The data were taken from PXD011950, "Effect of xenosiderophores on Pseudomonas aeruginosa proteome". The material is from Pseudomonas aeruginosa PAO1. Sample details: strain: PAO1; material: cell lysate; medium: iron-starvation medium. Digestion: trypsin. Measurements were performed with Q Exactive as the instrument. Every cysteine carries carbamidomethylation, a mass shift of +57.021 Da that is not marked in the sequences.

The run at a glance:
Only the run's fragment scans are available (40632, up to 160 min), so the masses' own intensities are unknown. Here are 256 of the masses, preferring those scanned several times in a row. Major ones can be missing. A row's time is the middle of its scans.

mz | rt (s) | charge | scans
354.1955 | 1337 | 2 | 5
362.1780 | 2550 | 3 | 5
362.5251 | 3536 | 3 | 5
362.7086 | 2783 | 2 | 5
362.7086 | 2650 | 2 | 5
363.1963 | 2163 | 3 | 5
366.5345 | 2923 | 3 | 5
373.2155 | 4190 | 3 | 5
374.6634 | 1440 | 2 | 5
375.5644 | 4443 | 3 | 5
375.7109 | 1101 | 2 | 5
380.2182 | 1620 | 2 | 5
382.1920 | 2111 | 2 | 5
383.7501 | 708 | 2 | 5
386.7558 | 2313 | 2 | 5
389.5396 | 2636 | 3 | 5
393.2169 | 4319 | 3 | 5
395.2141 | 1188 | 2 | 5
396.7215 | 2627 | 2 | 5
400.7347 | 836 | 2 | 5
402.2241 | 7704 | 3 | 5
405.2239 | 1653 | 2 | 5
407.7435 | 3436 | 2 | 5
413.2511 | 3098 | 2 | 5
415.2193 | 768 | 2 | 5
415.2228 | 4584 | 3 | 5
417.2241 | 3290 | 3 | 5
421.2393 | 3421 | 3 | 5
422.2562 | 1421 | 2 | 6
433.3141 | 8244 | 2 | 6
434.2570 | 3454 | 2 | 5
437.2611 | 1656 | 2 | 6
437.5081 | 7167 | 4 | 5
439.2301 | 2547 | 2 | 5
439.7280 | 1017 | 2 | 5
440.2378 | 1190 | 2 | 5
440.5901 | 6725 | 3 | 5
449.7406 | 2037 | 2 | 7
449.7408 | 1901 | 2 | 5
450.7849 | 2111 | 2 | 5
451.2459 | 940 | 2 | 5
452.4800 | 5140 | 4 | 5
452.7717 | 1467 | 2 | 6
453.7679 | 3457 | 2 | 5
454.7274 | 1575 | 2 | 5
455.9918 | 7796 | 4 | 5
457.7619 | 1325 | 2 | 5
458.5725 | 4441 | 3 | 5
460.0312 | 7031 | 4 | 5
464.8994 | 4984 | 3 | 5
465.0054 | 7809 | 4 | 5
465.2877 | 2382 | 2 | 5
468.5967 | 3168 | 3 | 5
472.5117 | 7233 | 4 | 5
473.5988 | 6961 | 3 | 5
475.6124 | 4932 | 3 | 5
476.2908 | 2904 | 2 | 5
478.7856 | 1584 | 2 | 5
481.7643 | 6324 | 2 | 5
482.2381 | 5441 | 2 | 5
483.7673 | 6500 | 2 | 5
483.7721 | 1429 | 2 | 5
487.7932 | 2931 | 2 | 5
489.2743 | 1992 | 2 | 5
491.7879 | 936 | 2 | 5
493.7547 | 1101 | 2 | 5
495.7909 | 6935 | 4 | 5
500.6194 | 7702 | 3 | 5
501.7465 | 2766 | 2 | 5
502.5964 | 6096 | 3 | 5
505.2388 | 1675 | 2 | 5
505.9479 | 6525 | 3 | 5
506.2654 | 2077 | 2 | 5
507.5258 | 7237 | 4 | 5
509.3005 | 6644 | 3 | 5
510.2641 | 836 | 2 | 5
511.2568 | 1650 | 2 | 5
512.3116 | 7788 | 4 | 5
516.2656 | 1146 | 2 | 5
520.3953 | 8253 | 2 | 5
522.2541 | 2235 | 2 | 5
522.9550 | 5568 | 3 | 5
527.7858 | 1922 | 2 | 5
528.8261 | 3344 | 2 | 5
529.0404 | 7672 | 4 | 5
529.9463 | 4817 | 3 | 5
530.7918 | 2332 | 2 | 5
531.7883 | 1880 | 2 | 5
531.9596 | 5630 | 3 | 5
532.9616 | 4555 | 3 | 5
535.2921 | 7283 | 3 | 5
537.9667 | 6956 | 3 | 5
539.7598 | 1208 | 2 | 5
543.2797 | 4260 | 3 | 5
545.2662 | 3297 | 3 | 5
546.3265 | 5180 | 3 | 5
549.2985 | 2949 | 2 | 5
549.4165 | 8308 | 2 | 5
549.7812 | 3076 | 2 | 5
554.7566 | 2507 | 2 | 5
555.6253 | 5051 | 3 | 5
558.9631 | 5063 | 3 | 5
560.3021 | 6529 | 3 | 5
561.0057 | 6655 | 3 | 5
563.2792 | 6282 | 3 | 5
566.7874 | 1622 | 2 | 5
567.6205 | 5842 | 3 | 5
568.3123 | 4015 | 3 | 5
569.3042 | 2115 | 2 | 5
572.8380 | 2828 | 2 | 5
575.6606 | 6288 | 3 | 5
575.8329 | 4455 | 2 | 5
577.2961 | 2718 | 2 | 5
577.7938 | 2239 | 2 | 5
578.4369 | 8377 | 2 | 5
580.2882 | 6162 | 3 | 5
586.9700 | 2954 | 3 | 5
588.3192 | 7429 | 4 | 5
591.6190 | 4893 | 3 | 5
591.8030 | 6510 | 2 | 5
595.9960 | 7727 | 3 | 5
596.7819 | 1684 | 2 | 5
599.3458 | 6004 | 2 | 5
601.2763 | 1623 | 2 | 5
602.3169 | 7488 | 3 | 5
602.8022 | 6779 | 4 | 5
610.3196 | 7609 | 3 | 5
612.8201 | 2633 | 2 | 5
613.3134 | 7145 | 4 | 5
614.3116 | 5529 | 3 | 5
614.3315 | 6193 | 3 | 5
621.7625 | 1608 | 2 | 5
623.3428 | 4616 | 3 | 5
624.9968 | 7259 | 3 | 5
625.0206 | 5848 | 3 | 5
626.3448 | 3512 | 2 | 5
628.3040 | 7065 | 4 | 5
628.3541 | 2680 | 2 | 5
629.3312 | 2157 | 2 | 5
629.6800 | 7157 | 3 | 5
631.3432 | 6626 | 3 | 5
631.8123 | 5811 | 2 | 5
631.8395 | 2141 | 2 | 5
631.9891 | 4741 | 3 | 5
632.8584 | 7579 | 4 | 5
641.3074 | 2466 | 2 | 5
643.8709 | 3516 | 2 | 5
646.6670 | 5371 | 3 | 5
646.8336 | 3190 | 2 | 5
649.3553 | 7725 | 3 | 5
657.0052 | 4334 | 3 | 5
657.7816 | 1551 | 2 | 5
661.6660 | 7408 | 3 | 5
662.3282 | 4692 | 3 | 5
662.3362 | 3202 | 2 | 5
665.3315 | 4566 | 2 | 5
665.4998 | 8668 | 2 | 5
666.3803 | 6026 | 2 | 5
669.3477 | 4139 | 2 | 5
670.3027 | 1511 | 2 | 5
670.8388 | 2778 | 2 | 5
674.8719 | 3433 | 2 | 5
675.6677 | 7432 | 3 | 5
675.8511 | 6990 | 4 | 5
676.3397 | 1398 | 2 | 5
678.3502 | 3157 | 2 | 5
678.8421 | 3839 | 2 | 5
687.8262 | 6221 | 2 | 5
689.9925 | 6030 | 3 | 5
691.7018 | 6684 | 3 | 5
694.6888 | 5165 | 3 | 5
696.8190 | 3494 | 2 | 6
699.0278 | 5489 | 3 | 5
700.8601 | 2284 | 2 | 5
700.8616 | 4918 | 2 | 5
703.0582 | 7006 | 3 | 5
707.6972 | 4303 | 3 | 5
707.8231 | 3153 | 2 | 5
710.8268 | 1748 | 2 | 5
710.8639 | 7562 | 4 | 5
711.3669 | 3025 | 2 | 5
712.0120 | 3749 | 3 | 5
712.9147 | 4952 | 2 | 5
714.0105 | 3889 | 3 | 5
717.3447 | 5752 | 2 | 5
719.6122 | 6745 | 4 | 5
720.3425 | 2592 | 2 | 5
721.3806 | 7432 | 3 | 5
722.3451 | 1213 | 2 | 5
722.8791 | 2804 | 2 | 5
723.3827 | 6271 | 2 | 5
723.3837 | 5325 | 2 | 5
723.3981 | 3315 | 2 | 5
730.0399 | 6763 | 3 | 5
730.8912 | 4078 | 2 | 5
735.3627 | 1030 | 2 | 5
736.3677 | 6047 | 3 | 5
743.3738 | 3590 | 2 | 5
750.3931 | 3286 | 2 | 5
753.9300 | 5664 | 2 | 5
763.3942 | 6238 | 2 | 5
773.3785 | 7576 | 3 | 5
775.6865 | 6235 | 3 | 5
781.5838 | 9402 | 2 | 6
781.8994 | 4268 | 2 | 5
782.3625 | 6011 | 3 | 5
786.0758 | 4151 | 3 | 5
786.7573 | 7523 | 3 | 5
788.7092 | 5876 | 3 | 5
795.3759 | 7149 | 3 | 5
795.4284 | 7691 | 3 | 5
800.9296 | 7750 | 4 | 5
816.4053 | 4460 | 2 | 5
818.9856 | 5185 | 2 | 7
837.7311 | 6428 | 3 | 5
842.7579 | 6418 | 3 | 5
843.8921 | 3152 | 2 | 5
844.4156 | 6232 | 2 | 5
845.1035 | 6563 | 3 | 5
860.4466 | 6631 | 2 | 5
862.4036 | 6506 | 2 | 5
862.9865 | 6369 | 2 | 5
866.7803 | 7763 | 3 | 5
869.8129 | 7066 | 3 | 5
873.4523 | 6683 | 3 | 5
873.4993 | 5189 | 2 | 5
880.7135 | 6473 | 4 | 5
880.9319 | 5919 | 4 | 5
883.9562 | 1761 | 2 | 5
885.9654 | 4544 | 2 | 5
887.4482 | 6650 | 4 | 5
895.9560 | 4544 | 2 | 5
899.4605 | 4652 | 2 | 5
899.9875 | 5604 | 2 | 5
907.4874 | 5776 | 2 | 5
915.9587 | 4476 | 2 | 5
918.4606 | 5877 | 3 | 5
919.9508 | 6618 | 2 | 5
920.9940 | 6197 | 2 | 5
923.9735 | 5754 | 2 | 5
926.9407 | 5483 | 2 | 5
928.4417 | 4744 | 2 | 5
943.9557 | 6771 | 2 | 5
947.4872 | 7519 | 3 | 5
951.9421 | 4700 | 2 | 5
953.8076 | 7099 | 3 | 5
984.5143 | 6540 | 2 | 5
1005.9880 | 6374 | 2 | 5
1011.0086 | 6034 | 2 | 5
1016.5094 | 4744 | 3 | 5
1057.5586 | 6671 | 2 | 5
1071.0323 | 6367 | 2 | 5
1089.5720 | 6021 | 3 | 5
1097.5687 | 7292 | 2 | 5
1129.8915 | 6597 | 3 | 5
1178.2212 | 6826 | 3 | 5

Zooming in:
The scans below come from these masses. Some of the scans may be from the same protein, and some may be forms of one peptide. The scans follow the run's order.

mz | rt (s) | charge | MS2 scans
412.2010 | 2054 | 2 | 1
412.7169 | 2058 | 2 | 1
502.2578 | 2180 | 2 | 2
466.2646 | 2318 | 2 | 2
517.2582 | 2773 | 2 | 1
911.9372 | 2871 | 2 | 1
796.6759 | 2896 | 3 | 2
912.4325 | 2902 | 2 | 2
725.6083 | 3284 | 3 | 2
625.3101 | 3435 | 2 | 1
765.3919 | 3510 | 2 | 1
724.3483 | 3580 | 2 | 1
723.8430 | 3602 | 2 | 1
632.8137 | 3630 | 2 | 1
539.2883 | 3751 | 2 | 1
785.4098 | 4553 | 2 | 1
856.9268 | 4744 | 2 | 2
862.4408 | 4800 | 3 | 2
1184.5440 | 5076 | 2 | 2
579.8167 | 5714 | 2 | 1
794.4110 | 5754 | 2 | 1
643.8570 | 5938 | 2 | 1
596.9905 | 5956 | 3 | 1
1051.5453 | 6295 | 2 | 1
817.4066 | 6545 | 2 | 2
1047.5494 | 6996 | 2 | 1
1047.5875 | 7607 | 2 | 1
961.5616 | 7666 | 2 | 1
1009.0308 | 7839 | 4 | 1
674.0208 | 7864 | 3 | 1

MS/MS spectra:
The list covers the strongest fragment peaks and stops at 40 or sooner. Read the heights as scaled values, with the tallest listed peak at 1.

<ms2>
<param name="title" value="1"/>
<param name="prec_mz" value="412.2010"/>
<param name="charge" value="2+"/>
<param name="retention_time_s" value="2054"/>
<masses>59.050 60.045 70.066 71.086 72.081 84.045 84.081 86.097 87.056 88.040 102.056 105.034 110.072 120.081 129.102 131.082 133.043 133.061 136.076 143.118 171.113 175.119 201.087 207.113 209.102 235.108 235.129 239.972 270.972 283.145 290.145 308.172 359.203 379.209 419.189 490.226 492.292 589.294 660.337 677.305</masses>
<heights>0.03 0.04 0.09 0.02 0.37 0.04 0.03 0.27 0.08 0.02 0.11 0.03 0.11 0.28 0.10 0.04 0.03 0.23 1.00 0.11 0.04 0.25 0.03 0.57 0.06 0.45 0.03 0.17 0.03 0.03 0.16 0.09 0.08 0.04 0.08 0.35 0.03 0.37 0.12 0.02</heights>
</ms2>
Assignments: {"175.119": "y1 +R", "290.145": "y2 +D", "419.189": "y3 +E", "490.226": "y4 +A", "589.294": "y5 +V", "660.337": "y6 +A", "235.108": "b2 +YA", "207.113": "a2", "143.118": "int(AV-CO)", "171.113": "int(AV)", "201.087": "int(AE)", "72.081": "immonium V", "84.045": "immonium E-H2O", "88.040": "immonium D", "102.056": "immonium E", "136.076": "immonium Y"}
Suggested sequence: YAVAEDR, high, 99%

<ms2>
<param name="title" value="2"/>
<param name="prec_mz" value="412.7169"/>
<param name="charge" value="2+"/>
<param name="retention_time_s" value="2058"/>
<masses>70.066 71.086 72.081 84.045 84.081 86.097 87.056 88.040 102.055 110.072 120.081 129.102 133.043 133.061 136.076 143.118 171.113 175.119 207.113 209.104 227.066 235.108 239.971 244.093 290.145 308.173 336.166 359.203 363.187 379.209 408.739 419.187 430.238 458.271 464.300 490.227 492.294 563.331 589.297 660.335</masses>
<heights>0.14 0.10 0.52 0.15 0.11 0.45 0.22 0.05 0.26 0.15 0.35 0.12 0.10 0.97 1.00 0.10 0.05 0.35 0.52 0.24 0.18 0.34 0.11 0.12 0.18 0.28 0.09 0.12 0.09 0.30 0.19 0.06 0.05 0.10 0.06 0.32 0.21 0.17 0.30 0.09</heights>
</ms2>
Assignments: {"133.061": "y1 +N", "209.104": "b2 +AH", "308.173": "b3 +V", "379.209": "b4 +A", "492.294": "b5 +L", "563.331": "b6 +A", "244.093": "y2-H2O", "464.300": "a5", "72.081": "immonium V", "84.045": "immonium E-H2O", "86.097": "immonium L/I", "87.056": "immonium N", "102.055": "immonium E", "110.072": "immonium H"}
Suggested sequence: AHVALAEN, high, 99%
Another precursor seems to contribute: YAVAEDR, 2+, precursor 412.20. Ions: y1 175.119, b2 235.108, y2 290.145, y3 419.187, y4 490.227, y5 589.297, y6 660.335

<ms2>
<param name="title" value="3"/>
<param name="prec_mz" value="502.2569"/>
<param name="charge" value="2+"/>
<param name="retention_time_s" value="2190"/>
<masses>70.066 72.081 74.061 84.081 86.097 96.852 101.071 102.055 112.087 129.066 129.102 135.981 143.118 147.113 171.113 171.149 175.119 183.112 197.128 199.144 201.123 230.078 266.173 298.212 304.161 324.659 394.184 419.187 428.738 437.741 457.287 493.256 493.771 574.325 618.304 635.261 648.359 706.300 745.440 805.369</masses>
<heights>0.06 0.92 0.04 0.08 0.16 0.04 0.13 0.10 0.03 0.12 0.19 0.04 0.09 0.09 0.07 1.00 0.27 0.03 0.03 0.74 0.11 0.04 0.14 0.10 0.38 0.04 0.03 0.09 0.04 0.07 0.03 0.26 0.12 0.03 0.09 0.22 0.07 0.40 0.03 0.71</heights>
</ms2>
Assignments: {"175.119": "y1 +R", "304.161": "y2 +E", "419.187": "y3 +D", "635.261": "y5 +TD", "706.300": "y6 +A", "805.369": "y7 +V", "199.144": "b2 +VV", "298.212": "b3 +V", "394.184": "y7-H2O 2+", "171.149": "a2", "143.118": "int(VA-CO)", "171.113": "int(VA)", "72.081": "immonium V", "74.061": "immonium T", "102.055": "immonium E", "112.087": "immonium R-NH3"}
Suggested sequence: VVVATDDER, high, 99%

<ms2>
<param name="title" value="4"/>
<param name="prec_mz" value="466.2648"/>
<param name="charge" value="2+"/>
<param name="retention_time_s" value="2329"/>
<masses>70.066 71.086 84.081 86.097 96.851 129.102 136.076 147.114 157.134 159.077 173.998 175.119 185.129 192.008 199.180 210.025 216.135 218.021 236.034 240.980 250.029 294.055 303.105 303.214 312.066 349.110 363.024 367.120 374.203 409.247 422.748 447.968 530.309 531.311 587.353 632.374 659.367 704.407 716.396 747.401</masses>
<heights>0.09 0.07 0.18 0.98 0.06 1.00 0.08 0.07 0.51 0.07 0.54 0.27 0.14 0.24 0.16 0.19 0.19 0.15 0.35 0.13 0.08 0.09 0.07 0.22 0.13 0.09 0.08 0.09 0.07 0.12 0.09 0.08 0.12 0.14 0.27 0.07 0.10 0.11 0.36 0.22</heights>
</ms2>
Assignments: {"175.119": "y1 +R", "303.214": "y2 +K", "632.374": "y5 +TLD", "747.401": "y6 +D", "374.203": "y6 2+", "185.129": "b2 +AL", "157.134": "a2", "84.081": "immonium K-NH3", "86.097": "immonium L/I"}
Suggested sequence: ALDTLDKR, low, 55%; else SKEGLIER, very low, 20%
Different peptides fit this precursor.

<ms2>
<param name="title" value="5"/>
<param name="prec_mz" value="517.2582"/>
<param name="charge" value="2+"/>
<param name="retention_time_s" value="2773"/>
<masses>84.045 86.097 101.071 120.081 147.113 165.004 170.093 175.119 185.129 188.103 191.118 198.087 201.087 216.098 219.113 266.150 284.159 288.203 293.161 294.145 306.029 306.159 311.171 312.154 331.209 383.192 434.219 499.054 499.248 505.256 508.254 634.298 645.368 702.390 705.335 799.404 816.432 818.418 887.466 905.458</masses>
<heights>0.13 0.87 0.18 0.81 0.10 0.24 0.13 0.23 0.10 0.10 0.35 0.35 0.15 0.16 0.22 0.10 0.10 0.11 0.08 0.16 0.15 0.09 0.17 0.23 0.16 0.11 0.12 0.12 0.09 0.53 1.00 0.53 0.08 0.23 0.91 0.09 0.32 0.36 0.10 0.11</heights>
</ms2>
Assignments: {"175.119": "y1 +R", "306.159": "y2 +M", "434.219": "y3 +Q", "505.256": "y4 +A", "634.298": "y5 +E", "705.335": "y6 +A", "818.418": "y7 +I", "905.458": "y8 +S", "216.098": "b2 +QS", "198.087": "b2-H2O", "311.171": "b3-H2O", "312.154": "b3-NH3", "383.192": "b4-NH3", "101.071": "a1", "188.103": "a2", "508.254": "parent-H2O 2+", "185.129": "int(IA)", "201.087": "int(AE)", "84.045": "immonium E-H2O", "86.097": "immonium L/I"}
Suggested sequence: QSIAEAQMR, high, 99%
Another precursor seems to contribute: FANGQSVGVR, 2+, precursor 517.77. Ions: b2 219.113, y3 331.209, y6 645.368, y7 702.390, y8 816.432, y9 887.466

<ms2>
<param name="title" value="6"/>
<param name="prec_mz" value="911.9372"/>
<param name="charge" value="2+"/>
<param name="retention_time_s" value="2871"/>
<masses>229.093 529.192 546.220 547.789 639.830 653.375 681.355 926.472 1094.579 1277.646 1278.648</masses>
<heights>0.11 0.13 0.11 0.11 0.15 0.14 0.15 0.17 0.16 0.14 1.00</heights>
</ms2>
Assignments: {"653.375": "y7", "1277.646": "y14", "546.220": "b5", "681.355": "y15-NH3 2+", "529.192": "b5-NH3"}
Suggested sequence: SENNTPSPANGTPAPAAAR, low, 60%

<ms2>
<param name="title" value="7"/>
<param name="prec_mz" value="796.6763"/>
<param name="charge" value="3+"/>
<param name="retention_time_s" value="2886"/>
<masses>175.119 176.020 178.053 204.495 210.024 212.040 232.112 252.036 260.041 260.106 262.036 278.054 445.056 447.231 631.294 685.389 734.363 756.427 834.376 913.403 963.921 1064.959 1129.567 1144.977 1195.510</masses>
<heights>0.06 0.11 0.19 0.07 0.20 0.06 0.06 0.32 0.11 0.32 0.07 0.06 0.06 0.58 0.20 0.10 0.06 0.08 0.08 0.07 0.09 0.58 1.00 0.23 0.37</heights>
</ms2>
Assignments: none made
Suggested sequence: unknown

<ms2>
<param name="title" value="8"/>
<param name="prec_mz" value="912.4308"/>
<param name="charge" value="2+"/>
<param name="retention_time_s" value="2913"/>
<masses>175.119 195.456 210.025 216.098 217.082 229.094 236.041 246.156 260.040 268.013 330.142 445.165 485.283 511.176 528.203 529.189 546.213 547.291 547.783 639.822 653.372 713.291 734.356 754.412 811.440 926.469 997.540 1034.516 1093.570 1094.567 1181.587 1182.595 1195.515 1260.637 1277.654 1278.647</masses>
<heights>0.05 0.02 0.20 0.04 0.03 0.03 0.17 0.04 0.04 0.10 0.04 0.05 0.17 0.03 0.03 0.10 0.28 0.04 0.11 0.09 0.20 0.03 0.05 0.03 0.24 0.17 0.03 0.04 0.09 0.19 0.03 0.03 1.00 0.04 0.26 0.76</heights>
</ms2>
Assignments: {"175.119": "y1 +R", "246.156": "y2 +A", "485.283": "y5 +PAA", "653.372": "y7 +PA", "754.412": "y8 +T", "811.440": "y9 +G", "926.469": "y10 +N(+0.98)", "1094.567": "y12 +PA", "547.783": "y12 2+", "1181.587": "y13 +S", "1278.647": "y14 +P", "639.822": "y14 2+", "217.082": "b2 +SE", "445.165": "b4 +NN", "546.213": "b5 +T", "1260.637": "y14-H2O", "528.203": "b5-H2O", "529.189": "b5-NH3", "216.098": "int(NT)", "229.094": "int(NN)", "330.142": "int(NNT)", "1182.595": "y13 iso1"}
Suggested sequence: SENNTPSPAN(+0.98)GTPAPAAAR, high, 99%

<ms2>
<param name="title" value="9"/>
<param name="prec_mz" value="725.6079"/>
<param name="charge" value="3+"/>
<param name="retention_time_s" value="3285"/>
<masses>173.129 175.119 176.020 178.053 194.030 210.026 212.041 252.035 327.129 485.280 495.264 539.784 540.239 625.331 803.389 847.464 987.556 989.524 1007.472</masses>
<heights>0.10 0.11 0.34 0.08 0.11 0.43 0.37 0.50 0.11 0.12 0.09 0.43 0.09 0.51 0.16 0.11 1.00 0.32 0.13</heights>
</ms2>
Assignments: none made
Suggested sequence: none found

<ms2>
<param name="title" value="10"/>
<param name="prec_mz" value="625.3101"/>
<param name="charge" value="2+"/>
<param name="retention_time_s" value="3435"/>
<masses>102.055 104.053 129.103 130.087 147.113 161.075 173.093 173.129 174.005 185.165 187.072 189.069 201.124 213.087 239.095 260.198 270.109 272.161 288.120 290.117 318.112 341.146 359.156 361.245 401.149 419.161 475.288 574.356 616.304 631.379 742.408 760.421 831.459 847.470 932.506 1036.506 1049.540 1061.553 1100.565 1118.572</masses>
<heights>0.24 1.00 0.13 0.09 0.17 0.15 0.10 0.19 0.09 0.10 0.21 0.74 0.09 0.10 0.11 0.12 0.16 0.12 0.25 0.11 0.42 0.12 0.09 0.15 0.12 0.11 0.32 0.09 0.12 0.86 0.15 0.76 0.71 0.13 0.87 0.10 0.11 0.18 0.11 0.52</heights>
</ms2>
Assignments: {"147.113": "y1 +K", "260.198": "y2 +L", "361.245": "y3 +T", "475.288": "y4 +N", "574.356": "y5 +V", "631.379": "y6 +G", "760.421": "y7 +E", "831.459": "y8 +A", "932.506": "y9 +T", "1061.553": "y10 +E", "1118.572": "y11 +G", "189.069": "b2 +MG", "318.112": "b3 +E", "419.161": "b4 +T", "129.103": "y1-H2O", "130.087": "y1-NH3", "742.408": "y7-H2O", "1100.565": "y11-H2O", "401.149": "b4-H2O", "161.075": "a2", "290.117": "a3", "616.304": "parent-H2O 2+", "173.093": "int(TA)", "187.072": "int(GE)", "270.109": "int(GET-H2O)", "288.120": "int(GET)", "359.156": "int(GETA)", "102.055": "immonium E", "104.053": "immonium M"}
Suggested sequence: MGETAEGVNTLK, high, 99%

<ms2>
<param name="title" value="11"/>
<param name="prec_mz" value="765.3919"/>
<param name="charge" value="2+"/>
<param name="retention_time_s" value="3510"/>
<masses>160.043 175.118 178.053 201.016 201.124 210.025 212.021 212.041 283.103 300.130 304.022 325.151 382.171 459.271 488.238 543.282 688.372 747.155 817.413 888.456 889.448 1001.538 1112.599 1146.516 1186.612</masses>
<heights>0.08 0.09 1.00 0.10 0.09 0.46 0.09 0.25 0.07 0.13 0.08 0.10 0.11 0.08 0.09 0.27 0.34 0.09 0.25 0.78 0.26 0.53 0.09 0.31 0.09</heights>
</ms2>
Assignments: {"175.118": "y1 +R", "459.271": "y4 +VNA", "688.372": "y6 +TQ", "817.413": "y7 +E", "888.456": "y8 +A", "1001.538": "y9 +L", "1186.612": "y11 +GQ", "325.151": "b3-H2O", "382.171": "b4-H2O", "201.124": "a2", "300.130": "int(NGQ)"}
Suggested sequence: EVNGQLAETQVNAR at M+1, high, 99%

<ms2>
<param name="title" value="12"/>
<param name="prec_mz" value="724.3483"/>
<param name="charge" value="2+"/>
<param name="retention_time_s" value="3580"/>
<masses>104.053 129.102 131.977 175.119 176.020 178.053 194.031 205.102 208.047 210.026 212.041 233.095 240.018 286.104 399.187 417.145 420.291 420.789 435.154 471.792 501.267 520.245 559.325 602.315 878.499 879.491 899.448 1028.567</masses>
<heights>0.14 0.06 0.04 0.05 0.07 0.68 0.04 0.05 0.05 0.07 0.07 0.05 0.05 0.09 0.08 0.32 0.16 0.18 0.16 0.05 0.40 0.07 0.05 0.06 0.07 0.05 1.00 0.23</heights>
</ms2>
Assignments: {"501.267": "y4", "602.315": "y5 +T", "899.448": "y8 +PAE", "233.095": "b2 +MT", "435.154": "b4 +DS", "129.102": "y1-H2O", "417.145": "b4-H2O", "205.102": "a2", "399.187": "int(PAET)", "104.053": "immonium M"}
Suggested sequence: MTDSIPAETPEQK at M+1, fairly high, 90%

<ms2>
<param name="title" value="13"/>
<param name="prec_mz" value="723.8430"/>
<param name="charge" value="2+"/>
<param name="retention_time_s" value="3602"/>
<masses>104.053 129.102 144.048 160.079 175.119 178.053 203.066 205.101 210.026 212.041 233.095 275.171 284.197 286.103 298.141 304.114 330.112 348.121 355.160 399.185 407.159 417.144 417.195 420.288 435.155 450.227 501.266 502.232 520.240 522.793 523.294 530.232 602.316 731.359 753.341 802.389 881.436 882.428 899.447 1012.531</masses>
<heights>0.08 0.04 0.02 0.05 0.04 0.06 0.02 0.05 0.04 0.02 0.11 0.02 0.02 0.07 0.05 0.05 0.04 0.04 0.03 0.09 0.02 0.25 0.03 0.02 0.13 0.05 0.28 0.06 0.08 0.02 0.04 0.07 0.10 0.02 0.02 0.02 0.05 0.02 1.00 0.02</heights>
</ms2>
Assignments: {"275.171": "y2 +QK", "501.266": "y4 +PE", "602.316": "y5 +T", "731.359": "y6 +E", "802.389": "y7 +A", "899.447": "y8 +P", "450.227": "y8 2+", "1012.531": "y9 +I", "233.095": "b2 +MT", "348.121": "b3 +D", "435.155": "b4 +S", "129.102": "y1-H2O", "881.436": "y8-H2O", "882.428": "y8-NH3", "330.112": "b3-H2O", "417.144": "b4-H2O", "530.232": "b5-H2O", "205.101": "a2", "407.159": "a4", "203.066": "int(DS)", "286.103": "int(TDS-H2O)", "298.141": "int(PAE)", "304.114": "int(TDS)", "355.160": "int(PEQ)", "399.185": "int(PAET)", "417.195": "int(TDSI)", "104.053": "immonium M"}
Suggested sequence: MTDSIPAETPEQK, high, 99%

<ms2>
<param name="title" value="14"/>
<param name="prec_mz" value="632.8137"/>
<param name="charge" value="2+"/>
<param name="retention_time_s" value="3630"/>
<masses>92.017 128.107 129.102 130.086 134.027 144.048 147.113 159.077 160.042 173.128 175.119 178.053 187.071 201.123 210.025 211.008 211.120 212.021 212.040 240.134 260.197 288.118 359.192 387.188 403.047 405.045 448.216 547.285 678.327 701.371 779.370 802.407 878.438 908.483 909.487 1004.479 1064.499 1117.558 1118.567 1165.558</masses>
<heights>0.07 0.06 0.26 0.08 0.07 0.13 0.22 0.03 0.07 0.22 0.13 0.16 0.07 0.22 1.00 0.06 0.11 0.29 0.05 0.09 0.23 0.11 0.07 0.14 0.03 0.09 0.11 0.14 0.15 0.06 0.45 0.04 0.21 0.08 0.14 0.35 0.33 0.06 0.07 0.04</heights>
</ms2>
Assignments: {"175.119": "y1 +R", "448.216": "y4 +SAD", "547.285": "y5 +V", "678.327": "y6 +M", "779.370": "y7 +T", "878.438": "y8 +V", "1064.499": "y10 +GE", "1165.558": "y11 +T", "201.123": "b2 +VT", "387.188": "b4 +GE", "240.134": "b3-H2O", "173.128": "a2", "359.192": "a4", "288.118": "int(TGE)"}
Suggested sequence: VTGEVTMVSADR, high, 99%

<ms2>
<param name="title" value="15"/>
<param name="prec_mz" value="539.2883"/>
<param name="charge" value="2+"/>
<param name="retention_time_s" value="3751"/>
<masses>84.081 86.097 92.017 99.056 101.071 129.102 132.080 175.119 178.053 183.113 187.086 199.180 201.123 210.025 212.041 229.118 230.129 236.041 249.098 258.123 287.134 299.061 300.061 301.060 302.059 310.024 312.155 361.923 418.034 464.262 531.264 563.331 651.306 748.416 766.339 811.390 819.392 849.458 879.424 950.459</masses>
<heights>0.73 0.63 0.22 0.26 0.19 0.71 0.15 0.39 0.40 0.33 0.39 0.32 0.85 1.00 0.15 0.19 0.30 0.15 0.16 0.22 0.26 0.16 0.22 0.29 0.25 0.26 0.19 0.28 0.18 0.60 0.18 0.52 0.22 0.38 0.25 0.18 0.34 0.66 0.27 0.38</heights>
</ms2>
Assignments: {"175.119": "y1 +R", "464.262": "y4 +FAA", "563.331": "y5 +V", "748.416": "y7 +GQ", "849.458": "y8 +T", "229.118": "b2 +EV", "312.155": "b3-H2O", "201.123": "a2", "287.134": "int(TGQ)", "101.071": "immonium Q"}
Suggested sequence: EVTGQVFAAR, high, 99%

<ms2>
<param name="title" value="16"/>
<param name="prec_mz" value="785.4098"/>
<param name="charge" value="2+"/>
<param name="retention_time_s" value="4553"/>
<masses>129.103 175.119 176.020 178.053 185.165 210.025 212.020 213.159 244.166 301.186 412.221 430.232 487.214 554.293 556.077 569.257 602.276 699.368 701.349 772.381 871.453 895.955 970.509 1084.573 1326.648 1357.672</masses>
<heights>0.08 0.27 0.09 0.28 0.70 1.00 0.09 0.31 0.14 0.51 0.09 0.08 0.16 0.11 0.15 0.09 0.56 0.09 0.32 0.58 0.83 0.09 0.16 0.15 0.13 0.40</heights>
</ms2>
Assignments: {"301.186": "y3 +PGK", "430.232": "y4 +E", "602.276": "y6 +GD", "701.349": "y7 +V", "772.381": "y8 +A", "871.453": "y9 +V", "970.509": "y10 +V", "1084.573": "y11 +N", "1357.672": "y14 +SDA", "213.159": "b2 +VL", "699.368": "b7", "129.103": "y1-H2O", "412.221": "y4-H2O", "185.165": "a2"}
Suggested sequence: VLSDANVVAVGDEPGK, high, 99%

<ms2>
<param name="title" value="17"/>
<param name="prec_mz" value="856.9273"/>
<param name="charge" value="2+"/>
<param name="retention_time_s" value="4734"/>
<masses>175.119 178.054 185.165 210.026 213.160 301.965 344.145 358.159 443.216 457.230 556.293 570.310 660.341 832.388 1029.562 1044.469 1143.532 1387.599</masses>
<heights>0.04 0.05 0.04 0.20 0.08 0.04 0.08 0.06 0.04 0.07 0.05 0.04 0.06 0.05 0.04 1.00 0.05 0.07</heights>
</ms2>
Assignments: {"175.119": "y1 +R", "660.341": "y6", "832.388": "y8 +GD", "1044.469": "y10 +PD", "1143.532": "y11 +V", "1387.599": "y13 +DE", "213.160": "b2 +VL", "570.310": "b5 +IDE", "185.165": "a2", "344.145": "int(DEV)", "358.159": "int(IDE)", "457.230": "int(IDEV)"}
Suggested sequence: VLIDEVPDGDAGQTQR, fairly high, 90%

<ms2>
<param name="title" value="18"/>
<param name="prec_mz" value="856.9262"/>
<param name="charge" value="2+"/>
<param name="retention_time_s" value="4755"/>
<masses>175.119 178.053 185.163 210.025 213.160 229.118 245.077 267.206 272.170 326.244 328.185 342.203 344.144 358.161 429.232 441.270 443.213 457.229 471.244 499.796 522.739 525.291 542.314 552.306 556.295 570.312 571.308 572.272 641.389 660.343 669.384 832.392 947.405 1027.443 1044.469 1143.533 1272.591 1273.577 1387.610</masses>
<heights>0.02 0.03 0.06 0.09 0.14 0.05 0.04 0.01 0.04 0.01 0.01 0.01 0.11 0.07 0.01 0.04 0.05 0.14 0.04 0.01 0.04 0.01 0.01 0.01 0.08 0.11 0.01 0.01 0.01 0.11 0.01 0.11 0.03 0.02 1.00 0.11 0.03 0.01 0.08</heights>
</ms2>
Same precursor as scan 17 and at about the same time. Shared peaks include that scan's b2, b5, y1, y6, y8, y10, y11 and y13.
Assignments: {"175.119": "y1 +R", "660.343": "y6", "832.392": "y8 +GD", "1044.469": "y10 +PD", "522.739": "y10 2+", "1143.533": "y11 +V", "572.272": "y11 2+", "1272.591": "y12 +E", "1387.610": "y13 +D", "213.160": "b2 +VL", "326.244": "b3 +I", "441.270": "b4 +D", "570.312": "b5 +E", "669.384": "b6 +V", "1027.443": "y10-NH3", "552.306": "b5-H2O", "185.163": "a2", "542.314": "a5", "641.389": "a6", "229.118": "int(ID)", "245.077": "int(DE)", "342.203": "int(LID)", "344.144": "int(DEV)", "358.161": "int(IDE)", "457.229": "int(IDEV)", "471.244": "int(LIDE)"}
Suggested sequence: VLIDEVPDGDAGQTQR, high, 99%

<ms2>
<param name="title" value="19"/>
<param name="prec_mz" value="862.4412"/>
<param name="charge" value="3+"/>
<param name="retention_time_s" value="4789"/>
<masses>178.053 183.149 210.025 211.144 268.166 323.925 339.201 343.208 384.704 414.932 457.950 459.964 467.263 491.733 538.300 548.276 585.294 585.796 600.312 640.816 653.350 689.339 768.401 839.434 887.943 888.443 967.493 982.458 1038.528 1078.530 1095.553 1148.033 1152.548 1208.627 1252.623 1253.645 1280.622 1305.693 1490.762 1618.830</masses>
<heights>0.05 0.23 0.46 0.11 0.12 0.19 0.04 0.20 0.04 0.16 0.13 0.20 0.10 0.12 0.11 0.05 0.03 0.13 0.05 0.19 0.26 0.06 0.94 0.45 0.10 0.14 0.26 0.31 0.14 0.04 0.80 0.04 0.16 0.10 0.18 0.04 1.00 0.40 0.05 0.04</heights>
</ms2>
Assignments: {"343.208": "y3 +APR", "600.312": "y6 +AAD", "768.401": "y8 +PA", "384.704": "y8 2+", "839.434": "y9 +A", "967.493": "y10 +Q", "1038.528": "y11 +A", "1208.627": "y13 +IG", "1305.693": "y14 +P", "653.350": "y14 2+", "982.458": "b10", "491.733": "b10 2+", "1095.553": "b11 +L", "548.276": "b11 2+", "1280.622": "b13 +GQ", "640.816": "b13 2+", "689.339": "b14 2+ +P", "1490.762": "b15 +I", "1618.830": "b17 +GA", "1078.530": "b11-NH3", "1252.623": "a13", "183.149": "int(PI-CO)", "211.144": "int(PI)", "268.166": "int(PIG)", "339.201": "int(QPI)", "467.263": "int(PIGAQ)", "538.300": "int(PIGAQA)"}
Suggested sequence: LGGGRPAEEDLGQPIGAQAPAAADAPR, high, 99%

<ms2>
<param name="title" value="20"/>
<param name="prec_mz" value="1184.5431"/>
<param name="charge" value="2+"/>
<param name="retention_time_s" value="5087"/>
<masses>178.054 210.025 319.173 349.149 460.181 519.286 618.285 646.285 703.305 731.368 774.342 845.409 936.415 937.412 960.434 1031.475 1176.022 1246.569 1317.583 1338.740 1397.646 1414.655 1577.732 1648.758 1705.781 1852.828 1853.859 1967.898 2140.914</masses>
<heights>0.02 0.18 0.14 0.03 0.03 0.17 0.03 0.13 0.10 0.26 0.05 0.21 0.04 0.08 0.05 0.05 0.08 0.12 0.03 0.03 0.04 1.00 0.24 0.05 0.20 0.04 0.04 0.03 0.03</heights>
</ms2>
Assignments: {"319.173": "y3 +SGR", "519.286": "y5 +SI", "731.368": "y7 +PD", "845.409": "y8 +N", "960.434": "y9 +D", "1031.475": "y10 +A", "1246.569": "y12 +SQ", "1317.583": "y13 +A", "1414.655": "y14 +P", "1577.732": "y15 +Y", "1648.758": "y16 +A", "1705.781": "y17 +G", "1852.828": "y18 +F", "1397.646": "y14-NH3", "646.285": "b6-NH3", "703.305": "b7-NH3", "774.342": "b8-NH3", "936.415": "b9-H2O", "937.412": "b9-NH3", "1176.022": "parent-NH3 2+", "349.149": "int(SNF)"}
Suggested sequence: QVSSNFGAYPASQADNPDSISGR, high, 99%

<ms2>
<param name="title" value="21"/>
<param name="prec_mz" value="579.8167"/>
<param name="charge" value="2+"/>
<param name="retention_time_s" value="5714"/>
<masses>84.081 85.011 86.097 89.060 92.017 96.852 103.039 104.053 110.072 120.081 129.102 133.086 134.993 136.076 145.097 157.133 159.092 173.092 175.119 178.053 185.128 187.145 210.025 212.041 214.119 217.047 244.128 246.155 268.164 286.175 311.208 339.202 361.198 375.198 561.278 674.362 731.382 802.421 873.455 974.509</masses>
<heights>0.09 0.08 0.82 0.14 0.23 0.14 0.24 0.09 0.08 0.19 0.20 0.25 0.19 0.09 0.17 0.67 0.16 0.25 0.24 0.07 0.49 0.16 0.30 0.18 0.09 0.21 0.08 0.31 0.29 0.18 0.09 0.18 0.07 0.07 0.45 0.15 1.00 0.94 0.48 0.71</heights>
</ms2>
Assignments: {"175.119": "y1 +R", "246.155": "y2 +A", "375.198": "y3 +E", "561.278": "y4 +W", "674.362": "y5 +I", "731.382": "y6 +G", "802.421": "y7 +A", "873.455": "y8 +A", "974.509": "y9 +T", "185.128": "b2 +AL", "286.175": "b3 +T", "268.164": "b3-H2O", "339.202": "b4-H2O", "157.133": "a2", "145.097": "int(TA-CO)", "173.092": "int(TA)", "244.128": "int(TAA)", "86.097": "immonium L/I", "159.092": "immonium W"}
Suggested sequence: ALTAAGIWEAR, high, 99%

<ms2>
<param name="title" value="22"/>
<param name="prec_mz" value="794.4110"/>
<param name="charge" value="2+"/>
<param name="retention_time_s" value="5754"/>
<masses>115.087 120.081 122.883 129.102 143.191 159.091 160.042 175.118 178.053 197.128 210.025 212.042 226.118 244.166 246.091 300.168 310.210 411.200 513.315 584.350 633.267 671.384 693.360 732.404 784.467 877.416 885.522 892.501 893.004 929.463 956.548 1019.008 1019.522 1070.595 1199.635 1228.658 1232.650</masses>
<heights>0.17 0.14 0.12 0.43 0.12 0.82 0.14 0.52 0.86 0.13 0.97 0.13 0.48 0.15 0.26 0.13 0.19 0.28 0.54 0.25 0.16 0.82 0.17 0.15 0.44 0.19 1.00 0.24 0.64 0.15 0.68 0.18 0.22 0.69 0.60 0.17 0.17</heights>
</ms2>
Assignments: {"175.118": "y1 +R", "513.315": "y4 +PQL", "584.350": "y5 +A", "671.384": "y6 +S", "784.467": "y7 +L", "885.522": "y8 +T", "956.548": "y9 +A", "1070.595": "y10 +N", "1199.635": "y11 +E", "693.360": "y12 2+ +W", "226.118": "int(PQ)", "159.091": "immonium W"}
Suggested sequence: TTWENATLSAPQLR, high, 99%

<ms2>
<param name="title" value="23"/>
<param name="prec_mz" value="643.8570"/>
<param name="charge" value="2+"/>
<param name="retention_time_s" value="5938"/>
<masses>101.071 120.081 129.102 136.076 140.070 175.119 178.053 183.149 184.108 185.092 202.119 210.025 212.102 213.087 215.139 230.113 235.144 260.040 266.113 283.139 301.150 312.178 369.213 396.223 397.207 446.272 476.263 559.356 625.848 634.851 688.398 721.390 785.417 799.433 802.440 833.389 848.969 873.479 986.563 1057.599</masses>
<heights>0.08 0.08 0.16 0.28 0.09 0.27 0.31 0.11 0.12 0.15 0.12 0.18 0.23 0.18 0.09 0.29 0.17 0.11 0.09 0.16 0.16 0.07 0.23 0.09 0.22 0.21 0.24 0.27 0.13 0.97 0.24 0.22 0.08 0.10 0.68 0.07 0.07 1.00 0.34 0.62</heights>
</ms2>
Assignments: {"175.119": "y1 +R", "446.272": "y4 +SAL", "559.356": "y5 +L", "688.398": "y6 +E", "802.440": "y7 +N", "873.479": "y8 +A", "986.563": "y9 +L", "1057.599": "y10 +A", "230.113": "b2 +QT", "301.150": "b3 +A", "785.417": "y7-NH3", "212.102": "b2-H2O", "213.087": "b2-NH3", "283.139": "b3-H2O", "396.223": "b4-H2O", "397.207": "b4-NH3", "101.071": "a1", "202.119": "a2", "634.851": "parent-H2O 2+"}
Suggested sequence: QTALANELSALR, high, 99%

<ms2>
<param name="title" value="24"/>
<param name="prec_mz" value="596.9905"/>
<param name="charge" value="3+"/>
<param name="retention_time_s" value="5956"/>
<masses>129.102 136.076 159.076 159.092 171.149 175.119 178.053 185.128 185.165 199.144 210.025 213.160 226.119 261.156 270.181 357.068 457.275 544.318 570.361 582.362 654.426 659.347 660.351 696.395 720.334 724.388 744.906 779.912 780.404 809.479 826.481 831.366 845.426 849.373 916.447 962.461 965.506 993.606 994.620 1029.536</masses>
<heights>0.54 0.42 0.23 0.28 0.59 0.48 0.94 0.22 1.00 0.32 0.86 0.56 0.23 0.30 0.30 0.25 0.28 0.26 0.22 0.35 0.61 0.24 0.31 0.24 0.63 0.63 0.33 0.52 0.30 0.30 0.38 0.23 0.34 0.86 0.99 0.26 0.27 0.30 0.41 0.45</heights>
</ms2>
Assignments: {"175.119": "y1 +R", "544.318": "y4 +QQL", "659.347": "y5 +D", "916.447": "y8 +AAD", "1029.536": "y9 +I", "724.388": "y13 2+", "213.160": "b2 +VL", "779.912": "y14-H2O 2+", "780.404": "y14-NH3 2+", "185.165": "a2"}
Suggested sequence: VLEPLAHIAADDQQLR, high, 99%
Another precursor seems to contribute: TNKIIQQIEAEQMNK, 3+, precursor 596.65. Ions: y2 261.156, b4 457.275, b5 570.361, y6 720.334, b7 826.481, y7 849.373, y8 962.461

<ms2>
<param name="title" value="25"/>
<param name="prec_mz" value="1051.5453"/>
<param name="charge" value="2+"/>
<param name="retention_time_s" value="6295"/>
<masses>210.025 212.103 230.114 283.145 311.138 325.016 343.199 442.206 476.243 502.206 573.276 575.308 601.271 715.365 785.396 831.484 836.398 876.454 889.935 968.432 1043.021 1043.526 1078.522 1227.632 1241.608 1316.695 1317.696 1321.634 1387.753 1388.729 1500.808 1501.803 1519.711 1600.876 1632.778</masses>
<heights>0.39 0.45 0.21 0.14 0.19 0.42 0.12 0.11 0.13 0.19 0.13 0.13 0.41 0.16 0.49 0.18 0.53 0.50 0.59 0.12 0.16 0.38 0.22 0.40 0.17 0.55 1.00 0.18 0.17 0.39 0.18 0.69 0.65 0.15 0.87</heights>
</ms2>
Assignments: none made
Suggested sequence: no reliable match

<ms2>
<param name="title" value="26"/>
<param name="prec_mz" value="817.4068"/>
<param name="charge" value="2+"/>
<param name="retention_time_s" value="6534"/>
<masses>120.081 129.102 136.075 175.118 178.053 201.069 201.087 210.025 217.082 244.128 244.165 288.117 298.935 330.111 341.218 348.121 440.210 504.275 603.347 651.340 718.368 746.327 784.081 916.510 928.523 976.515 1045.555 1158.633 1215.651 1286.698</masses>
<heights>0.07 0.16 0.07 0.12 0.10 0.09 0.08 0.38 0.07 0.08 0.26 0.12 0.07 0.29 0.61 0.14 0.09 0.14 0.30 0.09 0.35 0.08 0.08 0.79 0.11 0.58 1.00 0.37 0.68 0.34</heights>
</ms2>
Assignments: {"175.118": "y1 +R", "504.275": "y4 +ESL", "603.347": "y5 +V", "718.368": "y6 +D", "916.510": "y8 +VV", "1045.555": "y9 +E", "1158.633": "y10 +L", "1215.651": "y11 +G", "1286.698": "y12 +A", "348.121": "b3 +MSE", "201.069": "b2-H2O", "330.111": "b3-H2O", "201.087": "int(EA)", "217.082": "int(SE)", "288.117": "int(SEA)"}
Suggested sequence: MSEAGLEVVDVESLR, high, 99%

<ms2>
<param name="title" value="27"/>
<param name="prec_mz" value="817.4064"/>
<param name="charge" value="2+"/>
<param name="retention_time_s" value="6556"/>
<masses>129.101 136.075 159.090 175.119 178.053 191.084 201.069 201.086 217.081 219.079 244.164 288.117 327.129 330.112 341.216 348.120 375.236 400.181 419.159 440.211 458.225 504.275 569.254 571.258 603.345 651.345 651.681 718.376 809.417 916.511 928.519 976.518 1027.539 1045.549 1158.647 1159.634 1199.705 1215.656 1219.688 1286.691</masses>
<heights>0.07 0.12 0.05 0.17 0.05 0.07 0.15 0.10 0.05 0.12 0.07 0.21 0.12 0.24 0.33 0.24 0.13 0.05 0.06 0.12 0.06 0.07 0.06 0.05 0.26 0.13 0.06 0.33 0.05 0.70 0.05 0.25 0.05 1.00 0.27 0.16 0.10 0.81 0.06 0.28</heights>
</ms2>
The same precursor as scan 26 and at about the same time. Recurring here: scan 26's y4, y5, y6, y8, y9, y10, y11 and y12.
Assignments: {"175.119": "y1 +R", "375.236": "y3 +SL", "504.275": "y4 +E", "603.345": "y5 +V", "718.376": "y6 +D", "916.511": "y8 +VV", "1045.549": "y9 +E", "1158.647": "y10 +L", "1215.656": "y11 +G", "1286.691": "y12 +A", "219.079": "b2 +MS", "348.120": "b3 +E", "419.159": "b4 +A", "1027.539": "y9-H2O", "201.069": "b2-H2O", "330.112": "b3-H2O", "571.258": "b6-H2O", "191.084": "a2", "201.086": "int(EA)", "217.081": "int(SE)", "288.117": "int(SEA)"}
Suggested sequence: MSEAGLEVVDVESLR, high, 99%

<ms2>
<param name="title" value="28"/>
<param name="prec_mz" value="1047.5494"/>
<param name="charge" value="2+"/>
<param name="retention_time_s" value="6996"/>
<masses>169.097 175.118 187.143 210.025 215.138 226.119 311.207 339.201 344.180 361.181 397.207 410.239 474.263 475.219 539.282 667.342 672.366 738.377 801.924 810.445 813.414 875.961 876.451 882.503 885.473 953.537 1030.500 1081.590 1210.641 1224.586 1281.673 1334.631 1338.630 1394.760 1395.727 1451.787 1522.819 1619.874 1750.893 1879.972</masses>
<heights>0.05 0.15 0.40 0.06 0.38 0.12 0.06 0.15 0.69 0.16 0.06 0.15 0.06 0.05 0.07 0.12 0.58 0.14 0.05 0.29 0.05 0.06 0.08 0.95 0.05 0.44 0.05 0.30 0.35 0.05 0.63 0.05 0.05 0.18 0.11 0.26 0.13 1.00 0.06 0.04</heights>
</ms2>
Assignments: {"175.118": "y1 +R", "361.181": "y3 +GE", "474.263": "y4 +L", "672.366": "y6 +PT", "882.503": "y8 +PL", "953.537": "y9 +A", "1081.590": "y10 +Q", "1210.641": "y11 +E", "1281.673": "y12 +A", "1394.760": "y13 +L", "1451.787": "y14 +G", "1522.819": "y15 +A", "1619.874": "y16 +P", "810.445": "y16 2+", "1750.893": "y17 +M", "875.961": "y17 2+", "1879.972": "y18 +E", "215.138": "b2 +TL", "344.180": "b3 +E", "475.219": "b4 +M", "813.414": "b8", "801.924": "y16-NH3 2+", "187.143": "a2", "169.097": "int(PA)", "226.119": "int(PAG)", "339.201": "int(PAGL)", "410.239": "int(QAPL)", "539.282": "int(PAGLAE)"}
Suggested sequence: TLEMPAGLAEQAPLPTLGER, high, 99%

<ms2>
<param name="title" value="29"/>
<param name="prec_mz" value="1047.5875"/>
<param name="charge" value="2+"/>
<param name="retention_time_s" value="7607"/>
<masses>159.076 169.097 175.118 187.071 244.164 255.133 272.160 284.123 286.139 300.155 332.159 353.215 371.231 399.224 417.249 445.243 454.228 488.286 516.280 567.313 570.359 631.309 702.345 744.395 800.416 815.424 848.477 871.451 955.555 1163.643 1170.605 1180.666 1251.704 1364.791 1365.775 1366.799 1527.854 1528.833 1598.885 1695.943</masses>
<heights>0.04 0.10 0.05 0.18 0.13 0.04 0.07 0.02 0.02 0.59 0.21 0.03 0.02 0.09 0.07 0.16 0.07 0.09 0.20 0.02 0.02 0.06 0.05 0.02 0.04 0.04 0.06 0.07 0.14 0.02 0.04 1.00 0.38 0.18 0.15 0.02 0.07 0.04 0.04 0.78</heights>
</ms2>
Assignments: {"175.118": "y1 +R", "955.555": "y8", "1180.666": "y10 +PQ", "1251.704": "y11 +A", "1364.791": "y12 +L", "1527.854": "y13 +Y", "1598.885": "y14 +A", "1695.943": "y15 +P", "848.477": "y15 2+", "187.071": "b2 +DA", "300.155": "b3 +L", "399.224": "b4 +V", "567.313": "b6 +PA", "1163.643": "y10-NH3", "159.076": "a2", "272.160": "a3", "371.231": "a4", "169.097": "int(PA)", "332.159": "int(PAY)", "445.243": "int(PAYL)", "516.280": "int(PAYLA)"}
Suggested sequence: DALVPAYLAPQPLSELLQR, high, 99%

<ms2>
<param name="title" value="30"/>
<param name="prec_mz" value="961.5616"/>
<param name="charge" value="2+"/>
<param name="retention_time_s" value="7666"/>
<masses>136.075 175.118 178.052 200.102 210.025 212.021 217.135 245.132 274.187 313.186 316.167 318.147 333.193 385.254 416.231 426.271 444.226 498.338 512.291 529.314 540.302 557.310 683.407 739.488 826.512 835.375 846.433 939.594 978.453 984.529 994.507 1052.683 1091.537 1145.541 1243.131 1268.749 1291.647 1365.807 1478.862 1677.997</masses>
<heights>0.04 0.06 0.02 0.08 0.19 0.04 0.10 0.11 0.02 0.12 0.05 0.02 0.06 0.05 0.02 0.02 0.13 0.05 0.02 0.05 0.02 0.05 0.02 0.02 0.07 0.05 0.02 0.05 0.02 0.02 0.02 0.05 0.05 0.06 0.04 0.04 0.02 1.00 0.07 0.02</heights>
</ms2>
Assignments: {"175.118": "y1 +R", "385.254": "y3 +PL", "498.338": "y4 +L", "826.512": "y7 +SLQ", "939.594": "y8 +L", "1052.683": "y9 +L", "1268.749": "y11 +SE", "1365.807": "y12 +P", "683.407": "y12 2+", "1677.997": "y15 +AQL", "245.132": "b2 +MI", "316.167": "b3 +A", "444.226": "b4 +Q", "557.310": "b5 +L", "217.135": "a2", "416.231": "a4", "529.314": "a5", "200.102": "int(AQ)", "313.186": "int(IAQ)", "426.271": "int(IAQL)", "540.302": "int(PSELL)"}
Suggested sequence: MIAQLPSELLSLQLPLR, high, 99%

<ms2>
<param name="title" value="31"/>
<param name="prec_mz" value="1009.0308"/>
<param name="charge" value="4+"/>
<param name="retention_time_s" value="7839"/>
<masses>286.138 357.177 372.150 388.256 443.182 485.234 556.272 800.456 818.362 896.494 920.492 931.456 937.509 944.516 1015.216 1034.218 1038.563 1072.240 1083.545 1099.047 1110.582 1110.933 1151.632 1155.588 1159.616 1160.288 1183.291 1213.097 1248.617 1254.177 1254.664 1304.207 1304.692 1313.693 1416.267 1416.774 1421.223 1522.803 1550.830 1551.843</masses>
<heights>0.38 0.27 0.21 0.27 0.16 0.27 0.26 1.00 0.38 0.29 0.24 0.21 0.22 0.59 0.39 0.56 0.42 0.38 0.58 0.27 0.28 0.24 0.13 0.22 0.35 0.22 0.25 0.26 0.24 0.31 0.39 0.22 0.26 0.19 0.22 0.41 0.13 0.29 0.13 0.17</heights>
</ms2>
Assignments: {"388.256": "y4", "800.456": "y8", "937.509": "y9 +H", "1038.563": "y10 +T", "1151.632": "y11 +I", "896.494": "y17 2+", "1254.177": "y23 2+", "1416.267": "y26 2+ +PQV", "944.516": "y26 3+", "1015.216": "y28 3+ +PD", "1550.830": "y29 2+ +G", "1034.218": "y29 3+", "286.138": "b3 +IGD", "357.177": "b4 +A", "485.234": "b5 +Q", "556.272": "b6 +A", "818.362": "b8 +FD", "931.456": "b9 +L", "920.492": "y9-NH3", "372.150": "int(GDAQ)", "1416.774": "y26 2+ iso1"}
Suggested sequence: IGDAQAFDLGPDPQVTMVIRDPSLLTEITHPSLDALGK at M+2, fairly high, 90%

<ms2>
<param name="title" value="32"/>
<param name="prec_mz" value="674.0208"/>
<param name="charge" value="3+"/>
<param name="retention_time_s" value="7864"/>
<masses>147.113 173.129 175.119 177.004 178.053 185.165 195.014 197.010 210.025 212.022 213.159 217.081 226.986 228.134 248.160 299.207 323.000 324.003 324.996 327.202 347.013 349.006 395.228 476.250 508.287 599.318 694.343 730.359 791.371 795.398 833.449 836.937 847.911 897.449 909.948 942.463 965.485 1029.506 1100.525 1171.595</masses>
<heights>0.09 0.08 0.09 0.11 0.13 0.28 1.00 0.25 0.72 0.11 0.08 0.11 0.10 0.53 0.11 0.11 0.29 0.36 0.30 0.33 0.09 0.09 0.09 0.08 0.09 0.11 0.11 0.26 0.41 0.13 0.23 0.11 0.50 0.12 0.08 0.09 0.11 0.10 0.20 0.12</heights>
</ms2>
Assignments: {"147.113": "y1 +K", "476.250": "y4 +NQS", "694.343": "y6 +AF", "795.398": "y7 +T", "942.463": "y8 +F", "508.287": "b5", "833.449": "b8 +PVE"}
Suggested sequence: IHSGLPVEMLFTAFNQSK at M+1, fairly high, 90%

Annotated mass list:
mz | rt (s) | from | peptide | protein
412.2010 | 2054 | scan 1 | YAVAEDR | pscC
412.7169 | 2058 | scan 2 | AHVALAEN | aprE
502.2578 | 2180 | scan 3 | VVVATDDER | kdsB
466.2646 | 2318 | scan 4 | ALDTLDKR (uncertain) | DUF2138 domain-containing protein (Q9HVT0), if the peptide is right
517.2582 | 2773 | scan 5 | QSIAEAQMR | aprE
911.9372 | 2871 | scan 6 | SENNTPSPANGTPAPAAAR (uncertain) | DUF2138 domain-containing protein (Q9HVT0), if the peptide is right
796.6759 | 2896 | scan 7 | unassigned | -
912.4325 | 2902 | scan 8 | SENNTPSPAN(+0.98)GTPAPAAAR | DUF2138 domain-containing protein (Q9HVT0)
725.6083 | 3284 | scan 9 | unassigned | -
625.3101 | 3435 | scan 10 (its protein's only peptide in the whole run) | MGETAEGVNTLK | gpsA (rests on one peptide)
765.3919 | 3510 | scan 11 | EVNGQLAETQVNAR at M+1 | aprE
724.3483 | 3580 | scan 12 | MTDSIPAETPEQK at M+1 | Probable short-chain dehydrogenase (Q9I4V1)
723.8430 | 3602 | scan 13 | MTDSIPAETPEQK | Probable short-chain dehydrogenase (Q9I4V1)
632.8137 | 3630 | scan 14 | VTGEVTMVSADR | aprE
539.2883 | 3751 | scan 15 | EVTGQVFAAR | Probable short-chain dehydrogenase (Q9I4V1)
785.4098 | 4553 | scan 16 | VLSDANVVAVGDEPGK | pscC
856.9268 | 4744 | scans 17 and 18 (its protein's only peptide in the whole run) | VLIDEVPDGDAGQTQR | Probable pili assembly chaperone (Q9HVE1) (rests on one peptide)
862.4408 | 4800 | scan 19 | LGGGRPAEEDLGQPIGAQAPAAADAPR | DUF2138 domain-containing protein (Q9HVT0)
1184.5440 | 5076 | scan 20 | QVSSNFGAYPASQADNPDSISGR | DUF2138 domain-containing protein (Q9HVT0)
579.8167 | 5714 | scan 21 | ALTAAGIWEAR | pscC
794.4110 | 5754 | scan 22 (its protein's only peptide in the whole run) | TTWENATLSAPQLR | DUF218 domain-containing protein (Q9HX35) (rests on one peptide)
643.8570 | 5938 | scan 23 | QTALANELSALR | aprE
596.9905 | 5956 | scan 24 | VLEPLAHIAADDQQLR | DUF2138 domain-containing protein (Q9HVT0)
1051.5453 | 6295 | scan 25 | unassigned | -
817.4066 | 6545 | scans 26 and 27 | MSEAGLEVVDVESLR | Polyketide synthase-like methyltransferase domain-containing protein (Q9HT28)
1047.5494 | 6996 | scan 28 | TLEMPAGLAEQAPLPTLGER | aprE
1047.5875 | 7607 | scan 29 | DALVPAYLAPQPLSELLQR | DUF2138 domain-containing protein (Q9HVT0)
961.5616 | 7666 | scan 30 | MIAQLPSELLSLQLPLR | Polyketide synthase-like methyltransferase domain-containing protein (Q9HT28)
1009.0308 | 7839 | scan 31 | IGDAQAFDLGPDPQVTMVIRDPSLLTEITHPSLDALGK at M+2 | Polyketide synthase-like methyltransferase domain-containing protein (Q9HT28)
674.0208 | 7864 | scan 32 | IHSGLPVEMLFTAFNQSK at M+1 | aprE

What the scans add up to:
- Scans 1, 16 and 21: 3 peptides of Type 3 secretion system secretin (pscC, Q9I319). These scans cover residues 121-131, 185-191 and 212-227 of its 600 residues.
- Scans 2, 5, 11, 14, 23, 28 and 32: 7 peptides of Alkaline protease secretion protein AprE (aprE, Q03025). These scans cover residues 118-137, 149-160, 234-242, 253-266, 334-351, 355-366 and 425-432 of its 432 residues.
- Scans 8, 19, 20, 24 and 29: 5 peptides of DUF2138 domain-containing protein (PA4491, Q9HVT0). These scans cover residues 2-20, 51-77, 183-198, 446-468 and 512-530 of its 589 residues. Scans 4 and 6 may belong here too.
- Scans 12, 13 and 15: 2 peptides of Probable short-chain dehydrogenase (PA1023, Q9I4V1). These scans cover residues 202-214 and 242-251 of its 305 residues.
- Scans 26, 27, 30 and 31: 3 peptides of Polyketide synthase-like methyltransferase domain-containing protein (PA5546, Q9HT28). These scans cover residues 1-17, 20-57 and 304-318 of its 394 residues.